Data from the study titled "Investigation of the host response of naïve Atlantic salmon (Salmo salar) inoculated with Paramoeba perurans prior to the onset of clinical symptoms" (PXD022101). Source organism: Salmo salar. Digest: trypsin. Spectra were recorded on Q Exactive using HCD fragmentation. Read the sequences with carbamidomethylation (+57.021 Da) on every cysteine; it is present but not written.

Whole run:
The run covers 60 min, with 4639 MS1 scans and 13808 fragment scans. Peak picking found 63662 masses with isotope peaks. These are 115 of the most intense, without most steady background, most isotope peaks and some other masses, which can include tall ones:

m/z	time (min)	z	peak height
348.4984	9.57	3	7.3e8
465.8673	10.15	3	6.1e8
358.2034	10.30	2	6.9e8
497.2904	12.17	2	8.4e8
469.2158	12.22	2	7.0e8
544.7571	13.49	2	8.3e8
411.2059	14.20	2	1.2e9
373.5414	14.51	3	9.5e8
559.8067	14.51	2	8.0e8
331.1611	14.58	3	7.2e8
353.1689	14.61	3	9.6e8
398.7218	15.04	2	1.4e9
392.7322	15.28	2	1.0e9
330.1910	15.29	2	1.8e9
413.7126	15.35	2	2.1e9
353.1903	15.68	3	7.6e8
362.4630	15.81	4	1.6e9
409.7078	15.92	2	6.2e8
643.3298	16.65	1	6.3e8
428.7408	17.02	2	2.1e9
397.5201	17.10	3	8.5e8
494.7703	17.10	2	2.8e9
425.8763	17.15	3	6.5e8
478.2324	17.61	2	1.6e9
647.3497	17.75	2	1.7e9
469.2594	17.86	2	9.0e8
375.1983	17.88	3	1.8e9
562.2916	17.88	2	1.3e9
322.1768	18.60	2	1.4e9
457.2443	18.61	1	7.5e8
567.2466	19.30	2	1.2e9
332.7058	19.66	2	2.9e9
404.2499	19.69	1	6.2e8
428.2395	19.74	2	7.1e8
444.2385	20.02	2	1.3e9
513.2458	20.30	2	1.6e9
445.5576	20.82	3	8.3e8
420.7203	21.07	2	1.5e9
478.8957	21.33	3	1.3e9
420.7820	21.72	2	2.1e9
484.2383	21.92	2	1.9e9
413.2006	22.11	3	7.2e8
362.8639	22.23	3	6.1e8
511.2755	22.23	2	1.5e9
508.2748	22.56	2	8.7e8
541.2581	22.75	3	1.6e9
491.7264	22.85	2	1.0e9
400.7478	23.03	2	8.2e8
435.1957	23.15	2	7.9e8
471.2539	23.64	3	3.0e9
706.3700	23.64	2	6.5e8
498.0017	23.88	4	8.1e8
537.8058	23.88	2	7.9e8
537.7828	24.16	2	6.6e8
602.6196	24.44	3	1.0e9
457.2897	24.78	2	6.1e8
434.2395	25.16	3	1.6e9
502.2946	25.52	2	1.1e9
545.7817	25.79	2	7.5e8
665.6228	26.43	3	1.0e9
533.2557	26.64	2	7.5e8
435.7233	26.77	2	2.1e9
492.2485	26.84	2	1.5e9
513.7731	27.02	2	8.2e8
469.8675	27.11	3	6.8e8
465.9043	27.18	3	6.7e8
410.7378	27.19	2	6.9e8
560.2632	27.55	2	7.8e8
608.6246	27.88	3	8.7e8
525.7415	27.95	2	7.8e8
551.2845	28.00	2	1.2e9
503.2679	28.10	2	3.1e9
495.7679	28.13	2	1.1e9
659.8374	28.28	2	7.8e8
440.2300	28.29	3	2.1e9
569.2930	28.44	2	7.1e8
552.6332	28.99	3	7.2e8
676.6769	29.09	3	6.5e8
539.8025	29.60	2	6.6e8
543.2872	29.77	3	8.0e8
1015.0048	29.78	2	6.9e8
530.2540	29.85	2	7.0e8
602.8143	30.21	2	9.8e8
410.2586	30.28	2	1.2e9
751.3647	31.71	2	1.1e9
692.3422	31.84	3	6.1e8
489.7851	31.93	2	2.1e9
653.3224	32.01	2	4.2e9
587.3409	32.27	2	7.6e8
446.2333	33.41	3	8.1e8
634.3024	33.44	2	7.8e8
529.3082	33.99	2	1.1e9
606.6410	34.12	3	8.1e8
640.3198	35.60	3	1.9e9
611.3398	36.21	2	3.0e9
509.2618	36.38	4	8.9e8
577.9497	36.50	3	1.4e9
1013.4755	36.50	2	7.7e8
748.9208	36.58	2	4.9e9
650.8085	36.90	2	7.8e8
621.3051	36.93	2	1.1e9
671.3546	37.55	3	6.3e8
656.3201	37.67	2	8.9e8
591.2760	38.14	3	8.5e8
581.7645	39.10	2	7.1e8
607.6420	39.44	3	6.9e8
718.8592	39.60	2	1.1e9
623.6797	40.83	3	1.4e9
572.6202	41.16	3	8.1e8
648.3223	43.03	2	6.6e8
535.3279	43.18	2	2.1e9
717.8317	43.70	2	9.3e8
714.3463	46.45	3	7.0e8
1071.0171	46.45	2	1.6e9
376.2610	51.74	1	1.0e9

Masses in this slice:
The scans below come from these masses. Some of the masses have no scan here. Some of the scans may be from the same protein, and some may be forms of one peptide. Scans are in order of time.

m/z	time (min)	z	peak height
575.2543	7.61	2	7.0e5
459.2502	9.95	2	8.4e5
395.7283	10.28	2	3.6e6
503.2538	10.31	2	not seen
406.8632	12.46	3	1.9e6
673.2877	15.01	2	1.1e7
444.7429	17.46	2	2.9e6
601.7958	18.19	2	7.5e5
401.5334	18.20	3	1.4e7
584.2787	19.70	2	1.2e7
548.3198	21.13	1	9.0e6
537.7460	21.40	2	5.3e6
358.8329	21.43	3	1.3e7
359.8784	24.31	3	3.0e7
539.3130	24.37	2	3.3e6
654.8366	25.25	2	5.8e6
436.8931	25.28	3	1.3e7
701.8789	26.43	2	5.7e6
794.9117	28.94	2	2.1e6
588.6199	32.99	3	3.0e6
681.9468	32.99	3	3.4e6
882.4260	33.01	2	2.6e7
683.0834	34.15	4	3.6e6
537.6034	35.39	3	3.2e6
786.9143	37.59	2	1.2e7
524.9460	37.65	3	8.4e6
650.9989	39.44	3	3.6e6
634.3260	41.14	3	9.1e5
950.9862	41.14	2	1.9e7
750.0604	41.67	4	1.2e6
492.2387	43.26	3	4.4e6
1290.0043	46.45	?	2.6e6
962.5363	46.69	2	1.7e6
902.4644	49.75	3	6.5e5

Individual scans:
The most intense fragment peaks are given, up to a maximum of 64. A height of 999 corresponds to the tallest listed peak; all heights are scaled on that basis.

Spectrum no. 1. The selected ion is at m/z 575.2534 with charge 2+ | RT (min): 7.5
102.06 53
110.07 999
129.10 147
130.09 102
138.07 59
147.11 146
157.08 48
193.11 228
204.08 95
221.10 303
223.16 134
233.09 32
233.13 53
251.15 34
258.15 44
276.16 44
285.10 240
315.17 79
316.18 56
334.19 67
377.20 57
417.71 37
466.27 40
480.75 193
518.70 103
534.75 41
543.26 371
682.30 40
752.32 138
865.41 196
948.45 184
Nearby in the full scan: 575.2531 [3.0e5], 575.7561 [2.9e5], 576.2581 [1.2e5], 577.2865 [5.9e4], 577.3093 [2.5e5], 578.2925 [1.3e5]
Explained peaks:
immonium E: 102.06
immonium H: 110.07
y1-H2O: 129.10
y1-NH3: 130.09
y1: 147.11
b2-CH4SO: 221.10
y2-H2O: 258.15
y2: 276.16
b2: 285.10
b3-CH4SO: 334.19
y3: 377.20
precursor-CH4SO++: 543.26
y7: 752.32
y8: 865.41
y9-CH4SO: 948.45
First choice: HM(ox)ISGACTEK - 99%
Source protein: Apolipoprotein B-100 isoform X1 (apobb.1, A0A1S3M8X5)

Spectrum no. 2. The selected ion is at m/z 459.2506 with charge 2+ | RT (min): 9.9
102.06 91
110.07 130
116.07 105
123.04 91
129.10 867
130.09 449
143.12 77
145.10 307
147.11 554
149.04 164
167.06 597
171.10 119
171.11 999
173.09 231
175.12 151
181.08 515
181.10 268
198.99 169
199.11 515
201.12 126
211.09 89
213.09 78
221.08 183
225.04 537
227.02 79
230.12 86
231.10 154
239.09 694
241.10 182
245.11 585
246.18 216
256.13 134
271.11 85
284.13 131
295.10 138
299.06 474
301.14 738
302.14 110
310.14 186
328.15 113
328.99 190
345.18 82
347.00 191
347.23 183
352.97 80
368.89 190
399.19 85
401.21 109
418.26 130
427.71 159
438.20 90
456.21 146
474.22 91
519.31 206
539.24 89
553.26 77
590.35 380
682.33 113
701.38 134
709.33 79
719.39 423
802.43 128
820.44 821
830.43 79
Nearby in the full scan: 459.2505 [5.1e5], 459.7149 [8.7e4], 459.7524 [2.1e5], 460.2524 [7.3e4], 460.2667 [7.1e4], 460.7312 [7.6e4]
Explained peaks:
immonium E: 102.06
y1-H2O: 129.10
y1-NH3: 130.09
y1: 147.11
a2: 171.11
b2-H2O: 181.10
b2: 199.11
y4-NH3++: 201.12
y2: 246.18
int. TEA-H2O: 284.13
int. TEA: 302.14
b3-H2O: 310.14
b3: 328.15
int. ATAT: 345.18
y3: 347.23
b4: 399.19
y4: 418.26
y5: 519.31
b6-H2O: 553.26
y6: 590.35
y7-H2O: 701.38
y7: 719.39
y8-H2O: 802.43
y8: 820.44
First choice: PTEATATVK - 99%
Source protein: Apolipoprotein B-100 isoform X1 (apobb.1, A0A1S3M8X5)

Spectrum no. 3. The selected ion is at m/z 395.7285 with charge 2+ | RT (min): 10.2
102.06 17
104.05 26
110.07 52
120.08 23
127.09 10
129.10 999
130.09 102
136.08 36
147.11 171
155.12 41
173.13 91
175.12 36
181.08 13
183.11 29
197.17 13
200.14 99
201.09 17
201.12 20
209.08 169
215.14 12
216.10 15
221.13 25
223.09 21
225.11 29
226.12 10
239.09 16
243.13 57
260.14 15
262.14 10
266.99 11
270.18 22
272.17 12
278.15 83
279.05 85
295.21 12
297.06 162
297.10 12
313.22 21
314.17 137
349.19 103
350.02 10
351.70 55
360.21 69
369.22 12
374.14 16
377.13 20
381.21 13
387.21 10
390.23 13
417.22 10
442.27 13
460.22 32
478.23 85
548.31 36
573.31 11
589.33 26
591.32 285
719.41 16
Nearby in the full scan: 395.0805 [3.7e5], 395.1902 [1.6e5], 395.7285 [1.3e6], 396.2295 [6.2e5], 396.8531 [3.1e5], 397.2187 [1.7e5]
Explained peaks:
immonium E: 102.06
immonium M: 104.05
y1-H2O: 129.10
y1-NH3: 130.09
y1: 147.11
b2-NH3: 183.11
b2: 200.14
y2-H2O: 260.14
y2: 278.15
b3-H2O: 295.21
b3: 313.22
int. IEA: 314.17
y3: 349.19
y6-NH3++: 351.70
y6++: 360.21
precursor-NH3++: 387.21
b4: 442.27
y4-H2O: 460.22
y4: 478.23
y5-H2O: 573.31
y5: 591.32
y6: 719.41
First choice: AKIEAMK - 99%
Source protein: Apolipoprotein B-100 isoform X1 (apobb.1, A0A1S3M8X5)

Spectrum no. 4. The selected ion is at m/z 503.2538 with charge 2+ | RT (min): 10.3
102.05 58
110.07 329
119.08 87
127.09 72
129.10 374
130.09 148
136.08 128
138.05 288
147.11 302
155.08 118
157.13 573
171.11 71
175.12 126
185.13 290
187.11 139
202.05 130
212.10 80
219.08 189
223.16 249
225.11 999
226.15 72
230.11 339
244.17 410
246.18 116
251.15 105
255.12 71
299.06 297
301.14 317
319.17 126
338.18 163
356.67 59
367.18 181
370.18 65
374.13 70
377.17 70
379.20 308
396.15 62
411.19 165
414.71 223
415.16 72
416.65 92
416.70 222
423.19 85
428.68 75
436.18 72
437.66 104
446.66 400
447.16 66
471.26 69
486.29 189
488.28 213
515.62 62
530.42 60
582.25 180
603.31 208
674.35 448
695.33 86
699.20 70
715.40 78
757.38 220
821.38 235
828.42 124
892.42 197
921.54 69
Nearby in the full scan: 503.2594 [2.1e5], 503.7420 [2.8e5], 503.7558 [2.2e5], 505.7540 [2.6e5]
Explained peaks:
y1-H2O: 129.10
y1-NH3: 130.09
y1: 147.11
a2: 157.13
b2: 185.13
y2: 246.18
y7-CH4SO++: 379.20
y7++: 411.19
y4-NH3: 471.26
y4: 488.28
y5: 603.31
y6: 674.35
y7-CH4SO: 757.38
y7: 821.38
y8-CH4SO: 828.42
y8: 892.42
First choice: IAM(ox)ADNQVK - 99%
Source protein: Apolipoprotein B-100 isoform X1 (apobb.1, A0A1S3M8X5)

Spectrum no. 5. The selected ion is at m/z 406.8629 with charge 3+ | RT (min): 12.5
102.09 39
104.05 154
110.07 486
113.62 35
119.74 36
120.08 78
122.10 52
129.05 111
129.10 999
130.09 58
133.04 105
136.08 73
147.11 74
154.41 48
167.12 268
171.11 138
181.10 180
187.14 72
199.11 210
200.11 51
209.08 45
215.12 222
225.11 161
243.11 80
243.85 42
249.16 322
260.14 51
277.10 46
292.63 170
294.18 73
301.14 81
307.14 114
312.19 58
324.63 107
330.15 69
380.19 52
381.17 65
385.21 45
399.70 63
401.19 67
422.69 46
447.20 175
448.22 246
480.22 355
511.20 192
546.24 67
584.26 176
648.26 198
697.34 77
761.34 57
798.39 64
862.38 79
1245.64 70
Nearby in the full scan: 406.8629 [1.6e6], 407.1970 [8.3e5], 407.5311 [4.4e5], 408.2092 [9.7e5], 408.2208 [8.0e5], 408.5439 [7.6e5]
Explained peaks:
immonium M: 104.05
immonium H: 110.07
y1-H2O: 129.10
y1-NH3: 130.09
immonium C(cam): 133.04
y1: 147.11
b2-NH3: 243.11
b2: 260.14
y5-CH4SO++: 292.63
int. PTI-H2O: 294.18
y2: 307.14
int. PTI: 312.19
y5++: 324.63
int. MPT: 330.15
y6++: 381.17
precursor-NH3+++: 401.19
y7-H2O++: 422.69
y4-CH4SO: 447.20
y8-CH4SO++: 448.22
y8++: 480.22
y4: 511.20
y5-CH4SO: 584.26
y5: 648.26
y6-CH4SO: 697.34
y6: 761.34
y7: 862.38
First choice: KMPTIHGM(ox)CK - 99%
Source protein: Apolipoprotein B-100 isoform X1 (apobb.1, A0A1S3M8X5)

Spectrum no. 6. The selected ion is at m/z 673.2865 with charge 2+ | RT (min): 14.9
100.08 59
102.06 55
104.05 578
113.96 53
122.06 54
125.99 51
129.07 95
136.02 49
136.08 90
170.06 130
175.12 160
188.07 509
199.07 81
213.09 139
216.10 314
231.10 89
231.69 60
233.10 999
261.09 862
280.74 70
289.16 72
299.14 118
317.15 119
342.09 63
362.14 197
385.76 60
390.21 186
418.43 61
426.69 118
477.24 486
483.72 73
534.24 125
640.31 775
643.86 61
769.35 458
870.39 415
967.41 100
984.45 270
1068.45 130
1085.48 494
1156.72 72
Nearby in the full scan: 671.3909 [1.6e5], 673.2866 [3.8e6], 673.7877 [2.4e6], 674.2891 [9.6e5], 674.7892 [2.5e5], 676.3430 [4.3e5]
Explained peaks:
immonium E: 102.06
immonium M: 104.05
immonium Y: 136.08
y1: 175.12
int. ET-H2O: 213.09
int. TN: 216.10
int. ET: 231.10
a2: 233.10
b2: 261.09
y2: 289.16
int. TNT-H2O: 299.14
int. TNT: 317.15
b3: 362.14
y3: 390.21
y7-H2O++: 426.69
y4: 477.24
y8-H2O++: 483.72
y9-H2O++: 534.24
y5: 640.31
y6: 769.35
y7: 870.39
y8-NH3: 967.41
y8: 984.45
y9-NH3: 1068.45
y9: 1085.48
First choice: METNTEYSTNR - 99%
Source protein: Apolipoprotein B-100 isoform X1 (apobb.1, A0A1S3M8X5)

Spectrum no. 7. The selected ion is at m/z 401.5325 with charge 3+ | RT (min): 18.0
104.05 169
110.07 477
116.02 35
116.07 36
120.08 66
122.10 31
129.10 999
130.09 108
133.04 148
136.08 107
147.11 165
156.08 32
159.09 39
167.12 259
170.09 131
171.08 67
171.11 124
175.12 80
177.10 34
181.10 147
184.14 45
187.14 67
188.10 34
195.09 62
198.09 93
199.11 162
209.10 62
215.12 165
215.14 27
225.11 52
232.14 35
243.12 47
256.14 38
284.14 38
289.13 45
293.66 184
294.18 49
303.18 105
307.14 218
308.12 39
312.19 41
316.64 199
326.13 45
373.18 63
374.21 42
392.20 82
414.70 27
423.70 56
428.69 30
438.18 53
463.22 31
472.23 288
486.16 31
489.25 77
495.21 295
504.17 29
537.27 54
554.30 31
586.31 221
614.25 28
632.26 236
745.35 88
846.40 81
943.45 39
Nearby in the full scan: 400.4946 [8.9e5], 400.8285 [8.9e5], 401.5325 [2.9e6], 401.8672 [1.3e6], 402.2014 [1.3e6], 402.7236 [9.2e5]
Against scan 5, this peptide measures about 15.99 Da lighter. Recurring here: scan 5's y1 and y2. Moved by the same mass, divided by the ion's charge: that scan's y4 to 495.21, y5 to 632.26, y5++ to 316.64, y6 to 745.35, y6++ to 373.18.
Explained peaks:
immonium M: 104.05
immonium H: 110.07
y1-H2O: 129.10
y1-NH3: 130.09
immonium C(cam): 133.04
y1: 147.11
b2-NH3: 243.12
y2-H2O: 289.13
int. PTI-H2O: 294.18
y2: 307.14
int. PTI: 312.19
y5++: 316.64
int. HGM: 326.13
y6++: 373.18
y7-H2O++: 414.70
y7++: 423.70
y3: 438.18
y8-H2O++: 463.22
y8++: 472.23
int. HGMC: 486.16
y4: 495.21
b5-NH3: 554.30
y5: 632.26
y6: 745.35
y7: 846.40
y8: 943.45
First choice: KMPTIHGMCK - 99%
Source protein: Apolipoprotein B-100 isoform X1 (apobb.1, A0A1S3M8X5)

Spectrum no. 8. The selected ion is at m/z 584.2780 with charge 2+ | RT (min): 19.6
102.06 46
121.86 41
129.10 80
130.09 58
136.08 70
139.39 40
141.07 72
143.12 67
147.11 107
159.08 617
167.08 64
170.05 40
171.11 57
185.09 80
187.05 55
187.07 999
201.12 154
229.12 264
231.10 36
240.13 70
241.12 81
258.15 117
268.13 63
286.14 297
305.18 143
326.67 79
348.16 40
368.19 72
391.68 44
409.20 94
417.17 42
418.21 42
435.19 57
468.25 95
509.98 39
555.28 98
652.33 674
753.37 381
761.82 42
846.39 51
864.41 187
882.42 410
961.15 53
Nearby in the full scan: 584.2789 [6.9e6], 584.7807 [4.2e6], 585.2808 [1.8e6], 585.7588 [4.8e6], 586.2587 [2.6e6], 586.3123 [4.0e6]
Explained peaks:
immonium E: 102.06
y1-H2O: 129.10
y1-NH3: 130.09
immonium Y: 136.08
int. AV-CO: 143.12
y1: 147.11
a2: 159.08
int. PS-H2O: 167.08
int. AV: 171.11
int. PS: 185.09
b2: 187.07
y2-NH3: 201.12
int. VE: 229.12
int. ET: 231.10
a3: 258.15
b3-H2O: 268.13
b3: 286.14
y3: 305.18
y6++: 326.67
int. PSY: 348.16
y7-H2O++: 368.19
int. PSYS: 435.19
y4: 468.25
y5: 555.28
y6: 652.33
y7: 753.37
y8-H2O: 864.41
y8: 882.42
First choice: DAVETPSYSAK - 99%
Source protein: Apolipoprotein B-100 isoform X1 (apobb.1, A0A1S3M8X5)

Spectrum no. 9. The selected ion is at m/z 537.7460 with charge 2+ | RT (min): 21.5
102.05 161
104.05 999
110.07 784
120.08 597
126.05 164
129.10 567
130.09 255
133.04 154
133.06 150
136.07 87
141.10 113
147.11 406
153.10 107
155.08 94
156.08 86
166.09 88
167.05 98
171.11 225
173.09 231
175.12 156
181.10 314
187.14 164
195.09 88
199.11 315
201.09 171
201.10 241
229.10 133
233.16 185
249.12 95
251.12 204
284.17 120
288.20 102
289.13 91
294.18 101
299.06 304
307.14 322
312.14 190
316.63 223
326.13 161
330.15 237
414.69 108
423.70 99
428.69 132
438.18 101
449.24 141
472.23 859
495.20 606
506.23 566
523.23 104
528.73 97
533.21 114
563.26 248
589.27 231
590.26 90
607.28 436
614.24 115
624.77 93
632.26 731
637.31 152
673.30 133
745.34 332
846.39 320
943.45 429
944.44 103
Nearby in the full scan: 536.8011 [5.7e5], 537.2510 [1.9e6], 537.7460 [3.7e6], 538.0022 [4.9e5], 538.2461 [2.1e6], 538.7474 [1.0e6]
Against scan 7, this peptide measures about 128.10 Da lighter. The peaks in common include scan 7's y4, y5, y5++, y6, y7, y7++, y8 and y8++.
Explained peaks:
immonium M: 104.05
immonium H: 110.07
y1-H2O: 129.10
y1-NH3: 130.09
immonium C(cam): 133.04
y1: 147.11
int. PT-CO: 171.11
int. PT-H2O: 181.10
int. HG: 195.09
int. PT: 199.11
a2: 201.10
b2: 229.10
y2-H2O: 289.13
y2: 307.14
b3-H2O: 312.14
y5++: 316.63
int. HGM: 326.13
b3: 330.15
y7-H2O++: 414.69
y7++: 423.70
y3: 438.18
y8++: 472.23
y4: 495.20
precursor-H2O++: 528.73
y5: 632.26
b6: 637.31
y6: 745.34
y7: 846.39
y8: 943.45
First choice: MPTIHGMCK - 99%
Source protein: Apolipoprotein B-100 isoform X1 (apobb.1, A0A1S3M8X5)

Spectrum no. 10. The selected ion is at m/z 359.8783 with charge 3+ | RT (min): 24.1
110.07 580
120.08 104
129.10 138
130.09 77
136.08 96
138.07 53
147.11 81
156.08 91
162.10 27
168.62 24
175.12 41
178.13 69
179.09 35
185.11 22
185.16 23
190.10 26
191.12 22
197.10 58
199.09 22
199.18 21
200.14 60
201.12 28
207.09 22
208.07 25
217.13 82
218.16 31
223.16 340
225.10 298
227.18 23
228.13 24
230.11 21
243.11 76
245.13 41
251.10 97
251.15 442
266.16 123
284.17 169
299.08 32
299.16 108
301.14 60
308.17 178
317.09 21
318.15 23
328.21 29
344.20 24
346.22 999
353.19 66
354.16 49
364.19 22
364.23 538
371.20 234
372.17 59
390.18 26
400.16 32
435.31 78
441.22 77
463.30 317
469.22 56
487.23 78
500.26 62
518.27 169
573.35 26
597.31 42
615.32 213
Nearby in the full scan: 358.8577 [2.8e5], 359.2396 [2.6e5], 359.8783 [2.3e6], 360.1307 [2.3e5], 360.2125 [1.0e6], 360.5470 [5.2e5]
Explained peaks:
immonium H: 110.07
immonium F: 120.08
y1-H2O: 129.10
y1-NH3: 130.09
y1: 147.11
int. SH-CO: 197.10
int. IL-CO: 199.18
int. SH-H2O: 207.09
int. PF-CO: 217.13
a2: 223.16
int. SH: 225.10
int. IL: 227.18
int. PF: 245.13
b2: 251.15
y2-H2O: 266.16
y2: 284.17
y5-H2O++: 299.16
y5++: 308.17
b3-H2O: 346.22
y3-H2O: 353.19
int. FSH-H2O: 354.16
b3: 364.23
y3: 371.20
int. FSH: 372.17
a4: 435.31
b4: 463.30
int. PFSH: 469.22
y4-H2O: 500.26
y4: 518.27
y5-H2O: 597.31
y5: 615.32
First choice: HILVPFSHK - 99%
Source protein: Apolipoprotein B-100 isoform X1 (apobb.1, A0A1S3M8X5)

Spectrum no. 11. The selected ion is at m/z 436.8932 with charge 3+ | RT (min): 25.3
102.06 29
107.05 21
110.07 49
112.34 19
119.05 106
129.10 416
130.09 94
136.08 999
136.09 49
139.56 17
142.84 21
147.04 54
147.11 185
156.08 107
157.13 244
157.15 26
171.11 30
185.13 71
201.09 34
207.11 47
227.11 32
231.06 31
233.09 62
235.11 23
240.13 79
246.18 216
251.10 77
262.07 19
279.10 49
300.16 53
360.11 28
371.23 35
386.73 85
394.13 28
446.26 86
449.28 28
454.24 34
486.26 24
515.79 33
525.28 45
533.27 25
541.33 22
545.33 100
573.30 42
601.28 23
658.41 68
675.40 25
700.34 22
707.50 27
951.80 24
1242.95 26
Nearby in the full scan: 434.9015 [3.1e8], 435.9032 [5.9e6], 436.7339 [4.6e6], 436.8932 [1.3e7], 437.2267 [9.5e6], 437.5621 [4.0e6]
Explained peaks:
immonium E: 102.06
y1-H2O: 129.10
y1-NH3: 130.09
immonium Y: 136.08
y1: 147.11
int. VA: 171.11
int. AE: 201.09
int. DD: 231.06
y2: 246.18
a2: 251.10
b2: 279.10
int. VAE: 300.16
int. DDE: 360.11
int. EKI: 371.23
b3: 394.13
y4: 446.26
y8-H2O++: 449.28
int. DEKI: 486.26
y9++: 515.79
y5: 545.33
y10++: 573.30
y6: 658.41
First choice: YDDEKIVAEVK - 99%
Source protein: Apolipoprotein B-100 isoform X1 (apobb.1, A0A1S3M8X5)

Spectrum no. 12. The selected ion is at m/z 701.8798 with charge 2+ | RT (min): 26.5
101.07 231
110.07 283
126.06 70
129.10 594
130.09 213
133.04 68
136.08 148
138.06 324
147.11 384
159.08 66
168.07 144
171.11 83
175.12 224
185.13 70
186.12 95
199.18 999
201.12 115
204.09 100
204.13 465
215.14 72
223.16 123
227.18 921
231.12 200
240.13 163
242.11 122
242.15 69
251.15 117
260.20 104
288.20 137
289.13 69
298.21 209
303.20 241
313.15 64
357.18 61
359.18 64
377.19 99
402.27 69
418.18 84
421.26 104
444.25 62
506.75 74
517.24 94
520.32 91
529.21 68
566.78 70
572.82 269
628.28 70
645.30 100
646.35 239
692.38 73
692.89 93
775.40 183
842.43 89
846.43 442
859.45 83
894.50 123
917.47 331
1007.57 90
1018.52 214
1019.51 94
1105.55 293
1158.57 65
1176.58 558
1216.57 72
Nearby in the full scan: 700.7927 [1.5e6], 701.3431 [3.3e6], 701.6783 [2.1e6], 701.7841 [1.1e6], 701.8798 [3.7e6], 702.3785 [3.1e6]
Explained peaks:
immonium Q: 101.07
int. AS: 159.08
y1: 175.12
int. LA: 185.13
a2: 199.18
b2: 227.18
y2: 288.20
b3: 298.21
y5: 646.35
y6: 775.40
y7: 846.43
y8: 917.47
y9: 1018.52
y10: 1105.55
y11-H2O: 1158.57
y11: 1176.58
First choice: ILASTAAETQELR - 99%
Source protein: Apolipoprotein B-100 isoform X1 (apobb.1, A0A1S3M8X5)

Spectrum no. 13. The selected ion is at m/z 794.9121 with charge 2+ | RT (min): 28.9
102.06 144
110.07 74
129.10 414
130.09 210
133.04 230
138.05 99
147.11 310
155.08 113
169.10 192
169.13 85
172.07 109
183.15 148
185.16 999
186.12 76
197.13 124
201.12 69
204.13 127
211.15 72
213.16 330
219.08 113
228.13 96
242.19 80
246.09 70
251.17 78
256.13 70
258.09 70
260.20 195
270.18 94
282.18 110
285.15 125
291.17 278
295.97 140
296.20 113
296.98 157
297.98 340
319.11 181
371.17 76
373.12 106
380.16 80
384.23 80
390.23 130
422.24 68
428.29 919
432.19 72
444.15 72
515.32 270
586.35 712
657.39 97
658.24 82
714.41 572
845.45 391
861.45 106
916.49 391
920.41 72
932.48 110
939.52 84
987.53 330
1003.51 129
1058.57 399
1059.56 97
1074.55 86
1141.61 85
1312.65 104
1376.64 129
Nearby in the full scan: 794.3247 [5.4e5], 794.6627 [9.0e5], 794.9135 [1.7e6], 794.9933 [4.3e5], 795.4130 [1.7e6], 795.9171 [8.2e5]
Explained peaks:
y1-H2O: 129.10
y1-NH3: 130.09
y1: 147.11
int. PA: 169.10
int. GN: 172.07
a2: 185.16
b2: 213.16
int. M(ox)A: 219.08
a3: 242.19
int. ASP: 256.13
y2: 260.20
b3: 270.18
int. PAL: 282.18
int. IGN: 285.15
int. GNM(ox): 319.11
b4: 384.23
y4: 428.29
int. IGNM(ox): 432.19
y5: 515.32
y6: 586.35
y7: 657.39
y8: 714.41
y9: 845.45
y10: 916.49
y11: 987.53
y12: 1058.57
y13-CH4SO: 1141.61
First choice: VIGNM(ox)AAAMGAASPALK - 99%
Source protein: Apolipoprotein B-100 isoform X1 (apobb.1, A0A1S3M8X5)

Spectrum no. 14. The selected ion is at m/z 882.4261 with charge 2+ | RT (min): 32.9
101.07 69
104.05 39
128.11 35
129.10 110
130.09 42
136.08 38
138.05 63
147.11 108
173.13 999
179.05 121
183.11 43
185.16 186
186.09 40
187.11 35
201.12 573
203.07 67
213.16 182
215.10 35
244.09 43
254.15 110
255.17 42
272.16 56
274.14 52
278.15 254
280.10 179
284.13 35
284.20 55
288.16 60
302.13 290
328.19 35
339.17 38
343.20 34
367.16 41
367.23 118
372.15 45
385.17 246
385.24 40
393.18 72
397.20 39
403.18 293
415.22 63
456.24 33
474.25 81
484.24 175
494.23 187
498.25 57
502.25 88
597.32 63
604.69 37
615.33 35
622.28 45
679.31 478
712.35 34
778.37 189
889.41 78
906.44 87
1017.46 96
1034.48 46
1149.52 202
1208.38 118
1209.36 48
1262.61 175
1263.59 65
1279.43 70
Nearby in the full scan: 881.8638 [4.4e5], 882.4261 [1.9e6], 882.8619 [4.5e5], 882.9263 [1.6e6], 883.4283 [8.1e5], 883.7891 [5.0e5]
Explained peaks:
immonium Q: 101.07
immonium M: 104.05
y1-H2O: 129.10
y1-NH3: 130.09
y1: 147.11
a2: 173.13
b2-H2O: 183.11
int. VL-CO: 185.16
int. GQ: 186.09
int. VS: 187.11
b2: 201.12
int. SD: 203.07
int. VL: 213.16
int. DV: 215.10
int. DQ: 244.09
y2: 278.15
int. VSD-H2O: 284.13
b3: 288.16
int. VSD: 302.13
int. DVL: 328.19
int. DQQ: 372.15
b4-H2O: 385.17
y3: 393.18
b4: 403.18
int. SDVL: 415.22
int. VLDQ: 456.24
a5: 474.25
b5-H2O: 484.24
y4: 494.23
b5: 502.25
b6-H2O: 597.32
b6: 615.33
y5: 622.28
y6: 679.31
b7-H2O: 712.35
y7: 778.37
y8-NH3: 889.41
y8: 906.44
y9-NH3: 1017.46
y9: 1034.48
y10: 1149.52
y11: 1262.61
First choice: TVSDVLDQQVGQTDMK - 99%
Source protein: Apolipoprotein B-100 isoform X1 (apobb.1, A0A1S3M8X5)

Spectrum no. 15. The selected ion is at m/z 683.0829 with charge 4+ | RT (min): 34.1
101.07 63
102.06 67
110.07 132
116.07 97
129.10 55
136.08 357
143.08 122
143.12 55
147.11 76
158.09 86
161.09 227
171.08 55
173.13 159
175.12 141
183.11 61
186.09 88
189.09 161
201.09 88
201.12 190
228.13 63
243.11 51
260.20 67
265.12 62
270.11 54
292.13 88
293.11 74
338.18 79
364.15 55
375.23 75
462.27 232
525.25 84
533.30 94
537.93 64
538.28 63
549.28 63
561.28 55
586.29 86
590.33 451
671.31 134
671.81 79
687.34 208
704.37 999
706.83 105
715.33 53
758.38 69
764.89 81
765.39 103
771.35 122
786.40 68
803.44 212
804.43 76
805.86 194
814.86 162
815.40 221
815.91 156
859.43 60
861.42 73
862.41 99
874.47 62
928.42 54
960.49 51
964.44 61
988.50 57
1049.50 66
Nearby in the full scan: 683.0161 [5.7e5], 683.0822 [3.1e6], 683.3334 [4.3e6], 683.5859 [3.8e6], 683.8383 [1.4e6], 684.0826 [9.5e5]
Explained peaks:
immonium Q: 101.07
immonium E: 102.06
immonium H: 110.07
immonium Y: 136.08
y1-NH3: 158.09
a2: 173.13
y1: 175.12
b2-H2O: 183.11
int. NA: 186.09
int. EA: 201.09
b2: 201.12
int. LN: 228.13
int. NGA: 243.11
int. YE-CO: 265.12
int. YQ: 292.13
int. YE: 293.11
b3: 338.18
int. YEA: 364.15
y3: 375.23
y4: 462.27
b8++: 525.25
y5: 533.30
y6: 590.33
b10++: 671.31
y7-NH3: 687.34
y7: 704.37
b11++: 706.83
b6: 758.38
b12++: 771.35
y8-NH3: 786.40
y8: 803.44
b13-H2O++: 805.86
b13++: 814.86
b14-H2O++: 862.41
y9: 874.47
b15++: 928.42
y10: 988.50
b8: 1049.50
First choice: SLHKYEYQYEAESLNAVNGASSLR - 99%
Source protein: Apolipoprotein B-100 isoform X1 (apobb.1, A0A1S3M8X5)

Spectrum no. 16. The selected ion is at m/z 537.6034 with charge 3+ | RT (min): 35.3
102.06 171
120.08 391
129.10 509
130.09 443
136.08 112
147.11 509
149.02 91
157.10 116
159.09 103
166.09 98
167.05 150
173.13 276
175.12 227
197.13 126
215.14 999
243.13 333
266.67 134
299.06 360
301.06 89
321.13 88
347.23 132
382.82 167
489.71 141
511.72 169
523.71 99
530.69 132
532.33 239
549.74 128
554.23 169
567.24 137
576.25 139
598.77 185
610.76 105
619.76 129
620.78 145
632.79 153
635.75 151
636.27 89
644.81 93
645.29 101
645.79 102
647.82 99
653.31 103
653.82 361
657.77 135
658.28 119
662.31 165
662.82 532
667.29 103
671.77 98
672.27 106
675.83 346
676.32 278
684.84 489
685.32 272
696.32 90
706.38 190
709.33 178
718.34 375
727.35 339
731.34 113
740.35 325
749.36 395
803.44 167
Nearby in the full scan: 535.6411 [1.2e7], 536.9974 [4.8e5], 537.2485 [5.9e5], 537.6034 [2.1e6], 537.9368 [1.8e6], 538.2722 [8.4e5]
Explained peaks: nothing assigned
First choice: unidentified

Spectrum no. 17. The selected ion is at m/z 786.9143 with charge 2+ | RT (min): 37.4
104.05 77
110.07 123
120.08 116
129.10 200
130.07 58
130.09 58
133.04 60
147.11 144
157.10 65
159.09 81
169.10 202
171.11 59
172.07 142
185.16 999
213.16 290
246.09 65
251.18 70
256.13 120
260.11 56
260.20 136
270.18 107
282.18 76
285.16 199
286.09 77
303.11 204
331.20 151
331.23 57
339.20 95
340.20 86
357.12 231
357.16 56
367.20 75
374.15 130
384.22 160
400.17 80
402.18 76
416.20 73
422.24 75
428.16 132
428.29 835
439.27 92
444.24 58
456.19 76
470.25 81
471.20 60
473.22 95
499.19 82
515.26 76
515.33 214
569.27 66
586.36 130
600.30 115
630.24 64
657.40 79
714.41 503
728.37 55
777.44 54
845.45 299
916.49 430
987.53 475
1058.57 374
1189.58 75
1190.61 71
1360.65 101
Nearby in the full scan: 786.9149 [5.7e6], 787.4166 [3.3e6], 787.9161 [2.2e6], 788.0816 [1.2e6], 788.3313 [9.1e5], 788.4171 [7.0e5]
Against scan 13, the neutral mass is about 16.00 Da lighter. The peaks in common include scan 13's y4, y6, y7, y8, y9, y10, y11 and y12.
Explained peaks:
immonium M: 104.05
y1-H2O: 129.10
y1-NH3: 130.09
y1: 147.11
int. PA: 169.10
int. IG: 171.11
int. GN: 172.07
a2: 185.16
b2: 213.16
int. NM: 246.09
int. ASP: 256.13
int. AMG: 260.11
y2: 260.20
b3: 270.18
int. PAL: 282.18
int. IGN: 285.16
int. GNM: 303.11
y3: 331.23
b4-NH3: 367.20
int. GNMA: 374.15
b4: 384.22
int. IGNM: 416.20
y4: 428.29
b6-NH3: 569.27
y6: 586.36
y7: 657.40
y8: 714.41
y9: 845.45
y10: 916.49
y11: 987.53
y12: 1058.57
First choice: VIGNMAAAMGAASPALK - 99%
Source protein: Apolipoprotein B-100 isoform X1 (apobb.1, A0A1S3M8X5)

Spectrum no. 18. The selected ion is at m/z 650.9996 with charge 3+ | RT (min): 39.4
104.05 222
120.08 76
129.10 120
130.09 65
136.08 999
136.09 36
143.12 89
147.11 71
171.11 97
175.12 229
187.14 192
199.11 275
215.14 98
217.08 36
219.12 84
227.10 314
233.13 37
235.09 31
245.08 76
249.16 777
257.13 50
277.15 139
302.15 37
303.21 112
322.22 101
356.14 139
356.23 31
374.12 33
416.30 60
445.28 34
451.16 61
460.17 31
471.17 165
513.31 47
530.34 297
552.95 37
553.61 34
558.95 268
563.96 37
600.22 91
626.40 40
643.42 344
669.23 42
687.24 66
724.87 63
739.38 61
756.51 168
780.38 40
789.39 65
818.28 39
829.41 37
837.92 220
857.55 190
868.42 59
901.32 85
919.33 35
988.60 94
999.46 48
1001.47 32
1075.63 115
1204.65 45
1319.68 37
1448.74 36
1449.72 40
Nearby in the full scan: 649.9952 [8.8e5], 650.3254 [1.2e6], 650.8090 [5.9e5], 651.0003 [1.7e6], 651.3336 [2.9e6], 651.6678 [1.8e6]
Explained peaks:
immonium M: 104.05
immonium Y: 136.08
y1: 175.12
int. TI-CO: 187.14
int. PE-CO: 199.11
int. TI: 215.14
int. ES: 217.08
int. PE: 227.10
int. ED: 245.08
a2: 249.16
b2: 277.15
y2: 303.21
y5++: 322.22
int. PEE: 356.14
int. EED: 374.12
y3: 416.30
int. PEED: 471.17
y4-NH3: 513.31
y4: 530.34
y14+++: 558.95
y5-NH3: 626.40
y5: 643.42
int. PEEDES: 687.24
y12++: 724.87
y6: 756.51
y13-H2O++: 780.38
y13++: 789.39
y14-NH3++: 829.41
y14++: 837.92
y7: 857.55
y8: 988.60
y9: 1075.63
y10: 1204.65
y11: 1319.68
y12: 1448.74
First choice: LYPEEDESMTILNIKR - 99%
Source protein: Apolipoprotein B-100 isoform X1 (apobb.1, A0A1S3M8X5)

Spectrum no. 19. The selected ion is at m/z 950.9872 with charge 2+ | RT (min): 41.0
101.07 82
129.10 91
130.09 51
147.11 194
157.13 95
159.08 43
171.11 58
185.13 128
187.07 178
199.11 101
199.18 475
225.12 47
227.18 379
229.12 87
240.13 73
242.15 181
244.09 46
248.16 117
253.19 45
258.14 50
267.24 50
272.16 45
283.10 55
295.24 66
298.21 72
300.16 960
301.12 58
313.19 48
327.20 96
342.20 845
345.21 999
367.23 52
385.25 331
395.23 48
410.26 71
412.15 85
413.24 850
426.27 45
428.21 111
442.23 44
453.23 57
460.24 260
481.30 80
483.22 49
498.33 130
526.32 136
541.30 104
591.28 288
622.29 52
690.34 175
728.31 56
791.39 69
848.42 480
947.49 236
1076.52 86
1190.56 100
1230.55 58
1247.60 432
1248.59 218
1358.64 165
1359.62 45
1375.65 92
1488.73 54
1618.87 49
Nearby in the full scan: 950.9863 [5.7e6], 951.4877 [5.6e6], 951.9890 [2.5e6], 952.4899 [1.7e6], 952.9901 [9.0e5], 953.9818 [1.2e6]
Explained peaks:
immonium Q: 101.07
y1-H2O: 129.10
y1-NH3: 130.09
y1: 147.11
int. AL-CO: 157.13
int. GT: 159.08
int. PT-CO: 171.11
int. AL: 185.13
int. DA: 187.07
int. PT: 199.11
a2: 199.18
b2: 227.18
int. LD: 229.12
int. VGT-H2O: 240.13
int. LQ: 242.15
int. NE: 244.09
y2: 248.16
int. VGT: 258.14
int. LDA: 300.16
int. ALQ: 313.19
y3-H2O: 327.20
b3: 342.20
y3: 345.21
a4: 385.25
b4-H2O: 395.23
b4: 413.24
int. DALQ: 428.21
y4-H2O: 442.23
y4: 460.24
a5: 498.33
b5: 526.32
y5: 591.28
y6: 690.34
y7: 791.39
y8: 848.42
y9: 947.49
y10: 1076.52
y12: 1247.60
y13: 1375.65
y14: 1488.73
First choice: ILDALQGNEVGTVMDPTK - 99%
Source protein: Apolipoprotein B-100 isoform X1 (apobb.1, A0A1S3M8X5)

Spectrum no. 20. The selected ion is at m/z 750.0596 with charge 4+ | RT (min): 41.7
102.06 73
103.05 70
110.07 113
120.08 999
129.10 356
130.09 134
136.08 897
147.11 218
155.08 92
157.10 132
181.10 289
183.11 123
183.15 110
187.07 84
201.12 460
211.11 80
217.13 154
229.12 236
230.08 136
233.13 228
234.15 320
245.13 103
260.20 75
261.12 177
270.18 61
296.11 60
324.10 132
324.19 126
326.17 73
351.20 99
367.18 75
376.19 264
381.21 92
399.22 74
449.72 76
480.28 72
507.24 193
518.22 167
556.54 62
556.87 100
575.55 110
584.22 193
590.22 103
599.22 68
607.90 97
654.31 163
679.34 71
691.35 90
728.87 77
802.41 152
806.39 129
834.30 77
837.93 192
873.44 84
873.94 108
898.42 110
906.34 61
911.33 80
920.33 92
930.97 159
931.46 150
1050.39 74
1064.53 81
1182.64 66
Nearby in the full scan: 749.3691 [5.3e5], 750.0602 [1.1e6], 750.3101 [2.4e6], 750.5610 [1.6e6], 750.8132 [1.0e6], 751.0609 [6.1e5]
Explained peaks:
immonium H: 110.07
immonium F: 120.08
y1-H2O: 129.10
y1-NH3: 130.09
immonium Y: 136.08
y1: 147.11
int. FP-CO: 217.13
int. PY-CO: 233.13
y2: 234.15
int. FP: 245.13
int. PY: 261.12
a2: 296.11
b2: 324.10
y7-H2O++: 367.18
y7++: 376.19
y8++: 449.72
y5: 507.24
int. PFTGD: 518.22
y6: 654.31
b14++: 834.30
y8: 898.42
b16-H2O++: 911.33
b16++: 920.33
b18++: 1050.39
First choice: YCTTLQYSDASSHDTAPYFPFTGDSK with a calcium ion in place of two protons (+37.947 Da) (unlocalised) - 40%
Source protein: Apolipoprotein B-100 isoform X1 (apobb.1, A0A1S3M8X5), if the peptide is right

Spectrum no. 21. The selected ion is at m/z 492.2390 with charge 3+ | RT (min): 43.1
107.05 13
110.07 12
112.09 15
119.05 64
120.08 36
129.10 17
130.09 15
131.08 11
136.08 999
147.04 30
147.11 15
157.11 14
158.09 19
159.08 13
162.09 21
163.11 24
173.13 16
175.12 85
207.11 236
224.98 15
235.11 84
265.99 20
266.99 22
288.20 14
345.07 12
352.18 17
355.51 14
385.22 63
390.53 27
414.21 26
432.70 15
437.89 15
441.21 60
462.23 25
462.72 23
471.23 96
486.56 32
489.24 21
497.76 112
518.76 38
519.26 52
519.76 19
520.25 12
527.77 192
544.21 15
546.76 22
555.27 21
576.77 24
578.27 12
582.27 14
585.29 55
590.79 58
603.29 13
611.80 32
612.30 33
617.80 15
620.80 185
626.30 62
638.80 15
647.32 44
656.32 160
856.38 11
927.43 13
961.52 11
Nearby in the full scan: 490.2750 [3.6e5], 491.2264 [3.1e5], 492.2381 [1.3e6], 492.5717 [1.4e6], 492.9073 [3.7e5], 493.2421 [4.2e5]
Explained peaks: nothing assigned
First choice: unassigned

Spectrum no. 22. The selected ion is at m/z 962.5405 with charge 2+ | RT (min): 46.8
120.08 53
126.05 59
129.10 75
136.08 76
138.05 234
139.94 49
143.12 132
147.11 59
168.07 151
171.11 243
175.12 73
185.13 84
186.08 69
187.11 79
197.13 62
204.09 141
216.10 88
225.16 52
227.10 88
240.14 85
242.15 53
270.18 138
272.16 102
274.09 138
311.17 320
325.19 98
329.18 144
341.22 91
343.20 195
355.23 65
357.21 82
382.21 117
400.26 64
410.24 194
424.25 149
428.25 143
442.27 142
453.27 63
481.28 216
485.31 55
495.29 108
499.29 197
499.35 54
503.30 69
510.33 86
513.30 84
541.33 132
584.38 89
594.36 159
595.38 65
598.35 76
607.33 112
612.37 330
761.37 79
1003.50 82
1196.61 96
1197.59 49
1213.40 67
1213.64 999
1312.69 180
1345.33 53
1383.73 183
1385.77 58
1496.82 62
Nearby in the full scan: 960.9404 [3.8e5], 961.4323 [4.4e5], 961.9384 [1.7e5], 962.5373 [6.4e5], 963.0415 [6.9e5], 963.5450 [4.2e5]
Explained peaks:
y1-H2O: 129.10
a2: 143.12
y1: 147.11
b2: 171.11
int. AL: 185.13
int. VS: 187.11
int. VP: 197.13
b3: 270.18
int. SAL: 272.16
int. ALAV: 355.23
b4: 357.21
b5-H2O: 410.24
b5: 428.25
int. PLLE: 453.27
y4: 503.30
b6: 541.33
a7: 584.38
b7-H2O: 594.36
y10++: 607.33
b7: 612.37
y6: 761.37
y8: 1003.50
y10-NH3: 1196.61
y10: 1213.64
y11: 1312.69
y12: 1383.73
y13: 1496.82
First choice: GIVSALAVPLLEEENNKK - 99%
Source protein: Apolipoprotein B-100 isoform X1 (apobb.1, A0A1S3M8X5)

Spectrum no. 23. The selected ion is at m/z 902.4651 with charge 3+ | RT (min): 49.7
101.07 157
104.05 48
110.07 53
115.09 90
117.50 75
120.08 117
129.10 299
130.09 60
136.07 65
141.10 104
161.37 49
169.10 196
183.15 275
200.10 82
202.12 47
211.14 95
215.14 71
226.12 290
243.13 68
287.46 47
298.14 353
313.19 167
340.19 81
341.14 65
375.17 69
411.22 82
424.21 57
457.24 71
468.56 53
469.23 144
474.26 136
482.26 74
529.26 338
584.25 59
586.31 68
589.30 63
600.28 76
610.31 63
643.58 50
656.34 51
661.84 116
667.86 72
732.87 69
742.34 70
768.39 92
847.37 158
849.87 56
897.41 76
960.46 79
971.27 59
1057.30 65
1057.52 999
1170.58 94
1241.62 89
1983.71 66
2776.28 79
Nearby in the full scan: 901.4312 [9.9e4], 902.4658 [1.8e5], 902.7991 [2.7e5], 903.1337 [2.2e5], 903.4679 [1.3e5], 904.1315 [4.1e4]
Explained peaks:
immonium Q: 101.07
immonium M: 104.05
y1-H2O: 129.10
y1-NH3: 130.09
int. PAE: 298.14
int. LAQ: 313.19
int. PIE: 340.19
int. DPQ: 341.14
b3: 375.17
int. PAEL: 411.22
y4-NH3: 457.24
int. KDPQ: 469.23
y4: 474.26
int. PAELA: 482.26
y9++: 529.26
y5: 589.30
b5: 600.28
int. PAELAQ: 610.31
b12++: 661.84
b14++: 732.87
b15++: 768.39
y7: 847.37
b8: 897.41
y8: 960.46
y9: 1057.52
y10: 1170.58
y11: 1241.62
First choice: MKDPQPAELAQLAAALPIEEDQQAK - 90%
Source protein: Apolipoprotein B-100 isoform X1 (apobb.1, A0A1S3M8X5)

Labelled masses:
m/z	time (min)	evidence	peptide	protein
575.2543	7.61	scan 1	HM(ox)ISGACTEK	apobb.1
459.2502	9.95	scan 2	PTEATATVK	apobb.1
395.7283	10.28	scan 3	AKIEAMK	apobb.1
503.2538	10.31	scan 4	IAM(ox)ADNQVK	apobb.1
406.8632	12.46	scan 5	KMPTIHGM(ox)CK	apobb.1
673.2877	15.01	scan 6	METNTEYSTNR	apobb.1
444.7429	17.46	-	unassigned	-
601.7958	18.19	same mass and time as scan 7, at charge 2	KMPTIHGMCK	apobb.1
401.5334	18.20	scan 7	KMPTIHGMCK	apobb.1
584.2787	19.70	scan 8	DAVETPSYSAK	apobb.1
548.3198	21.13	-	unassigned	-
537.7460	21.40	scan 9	MPTIHGMCK	apobb.1
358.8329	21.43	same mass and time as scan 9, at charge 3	MPTIHGMCK	apobb.1
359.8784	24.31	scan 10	HILVPFSHK	apobb.1
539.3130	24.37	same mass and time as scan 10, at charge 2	HILVPFSHK	apobb.1
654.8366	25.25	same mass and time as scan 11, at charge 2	YDDEKIVAEVK	apobb.1
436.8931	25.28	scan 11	YDDEKIVAEVK	apobb.1
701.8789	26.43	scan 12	ILASTAAETQELR	apobb.1
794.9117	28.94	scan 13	VIGNM(ox)AAAMGAASPALK	apobb.1
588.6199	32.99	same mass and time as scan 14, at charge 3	TVSDVLDQQVGQTDMK	apobb.1
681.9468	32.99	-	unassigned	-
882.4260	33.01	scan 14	TVSDVLDQQVGQTDMK	apobb.1
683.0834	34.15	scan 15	SLHKYEYQYEAESLNAVNGASSLR	apobb.1
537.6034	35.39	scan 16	unassigned	-
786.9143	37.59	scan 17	VIGNMAAAMGAASPALK	apobb.1
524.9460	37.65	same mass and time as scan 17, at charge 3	VIGNMAAAMGAASPALK	apobb.1
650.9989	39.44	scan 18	LYPEEDESMTILNIKR	apobb.1
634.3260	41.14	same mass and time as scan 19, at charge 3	ILDALQGNEVGTVMDPTK	apobb.1
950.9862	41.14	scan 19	ILDALQGNEVGTVMDPTK	apobb.1
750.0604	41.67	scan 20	YCTTLQYSDASSHDTAPYFPFTGDSK and a calcium ion in place of two protons (+37.947 Da), position not fixed by the fragments (only a guess)	apobb.1, if the peptide is right
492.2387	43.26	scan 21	unassigned	-
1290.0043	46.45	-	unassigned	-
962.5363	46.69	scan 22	GIVSALAVPLLEEENNKK	apobb.1
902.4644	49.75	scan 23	MKDPQPAELAQLAAALPIEEDQQAK	apobb.1

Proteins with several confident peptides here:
- Scans 1, 2, 3, 4, 5, 6, 7, 8, 9, 10, 11, 12, 13, 14, 15, 17, 18, 19, 22 and 23: 18 peptides of Apolipoprotein B-100 isoform X1 (apobb.1, A0A1S3M8X5). These scans cover residues 39-62, 134-176, 243-261, 476-492, 551-575, 585-597, 600-617, 889-897, 1021-1029, 1087-1093, 1145-1155, 1175-1190, 1334-1344 and 1563-1573 of its 3630 residues. Scan 20 may belong here too.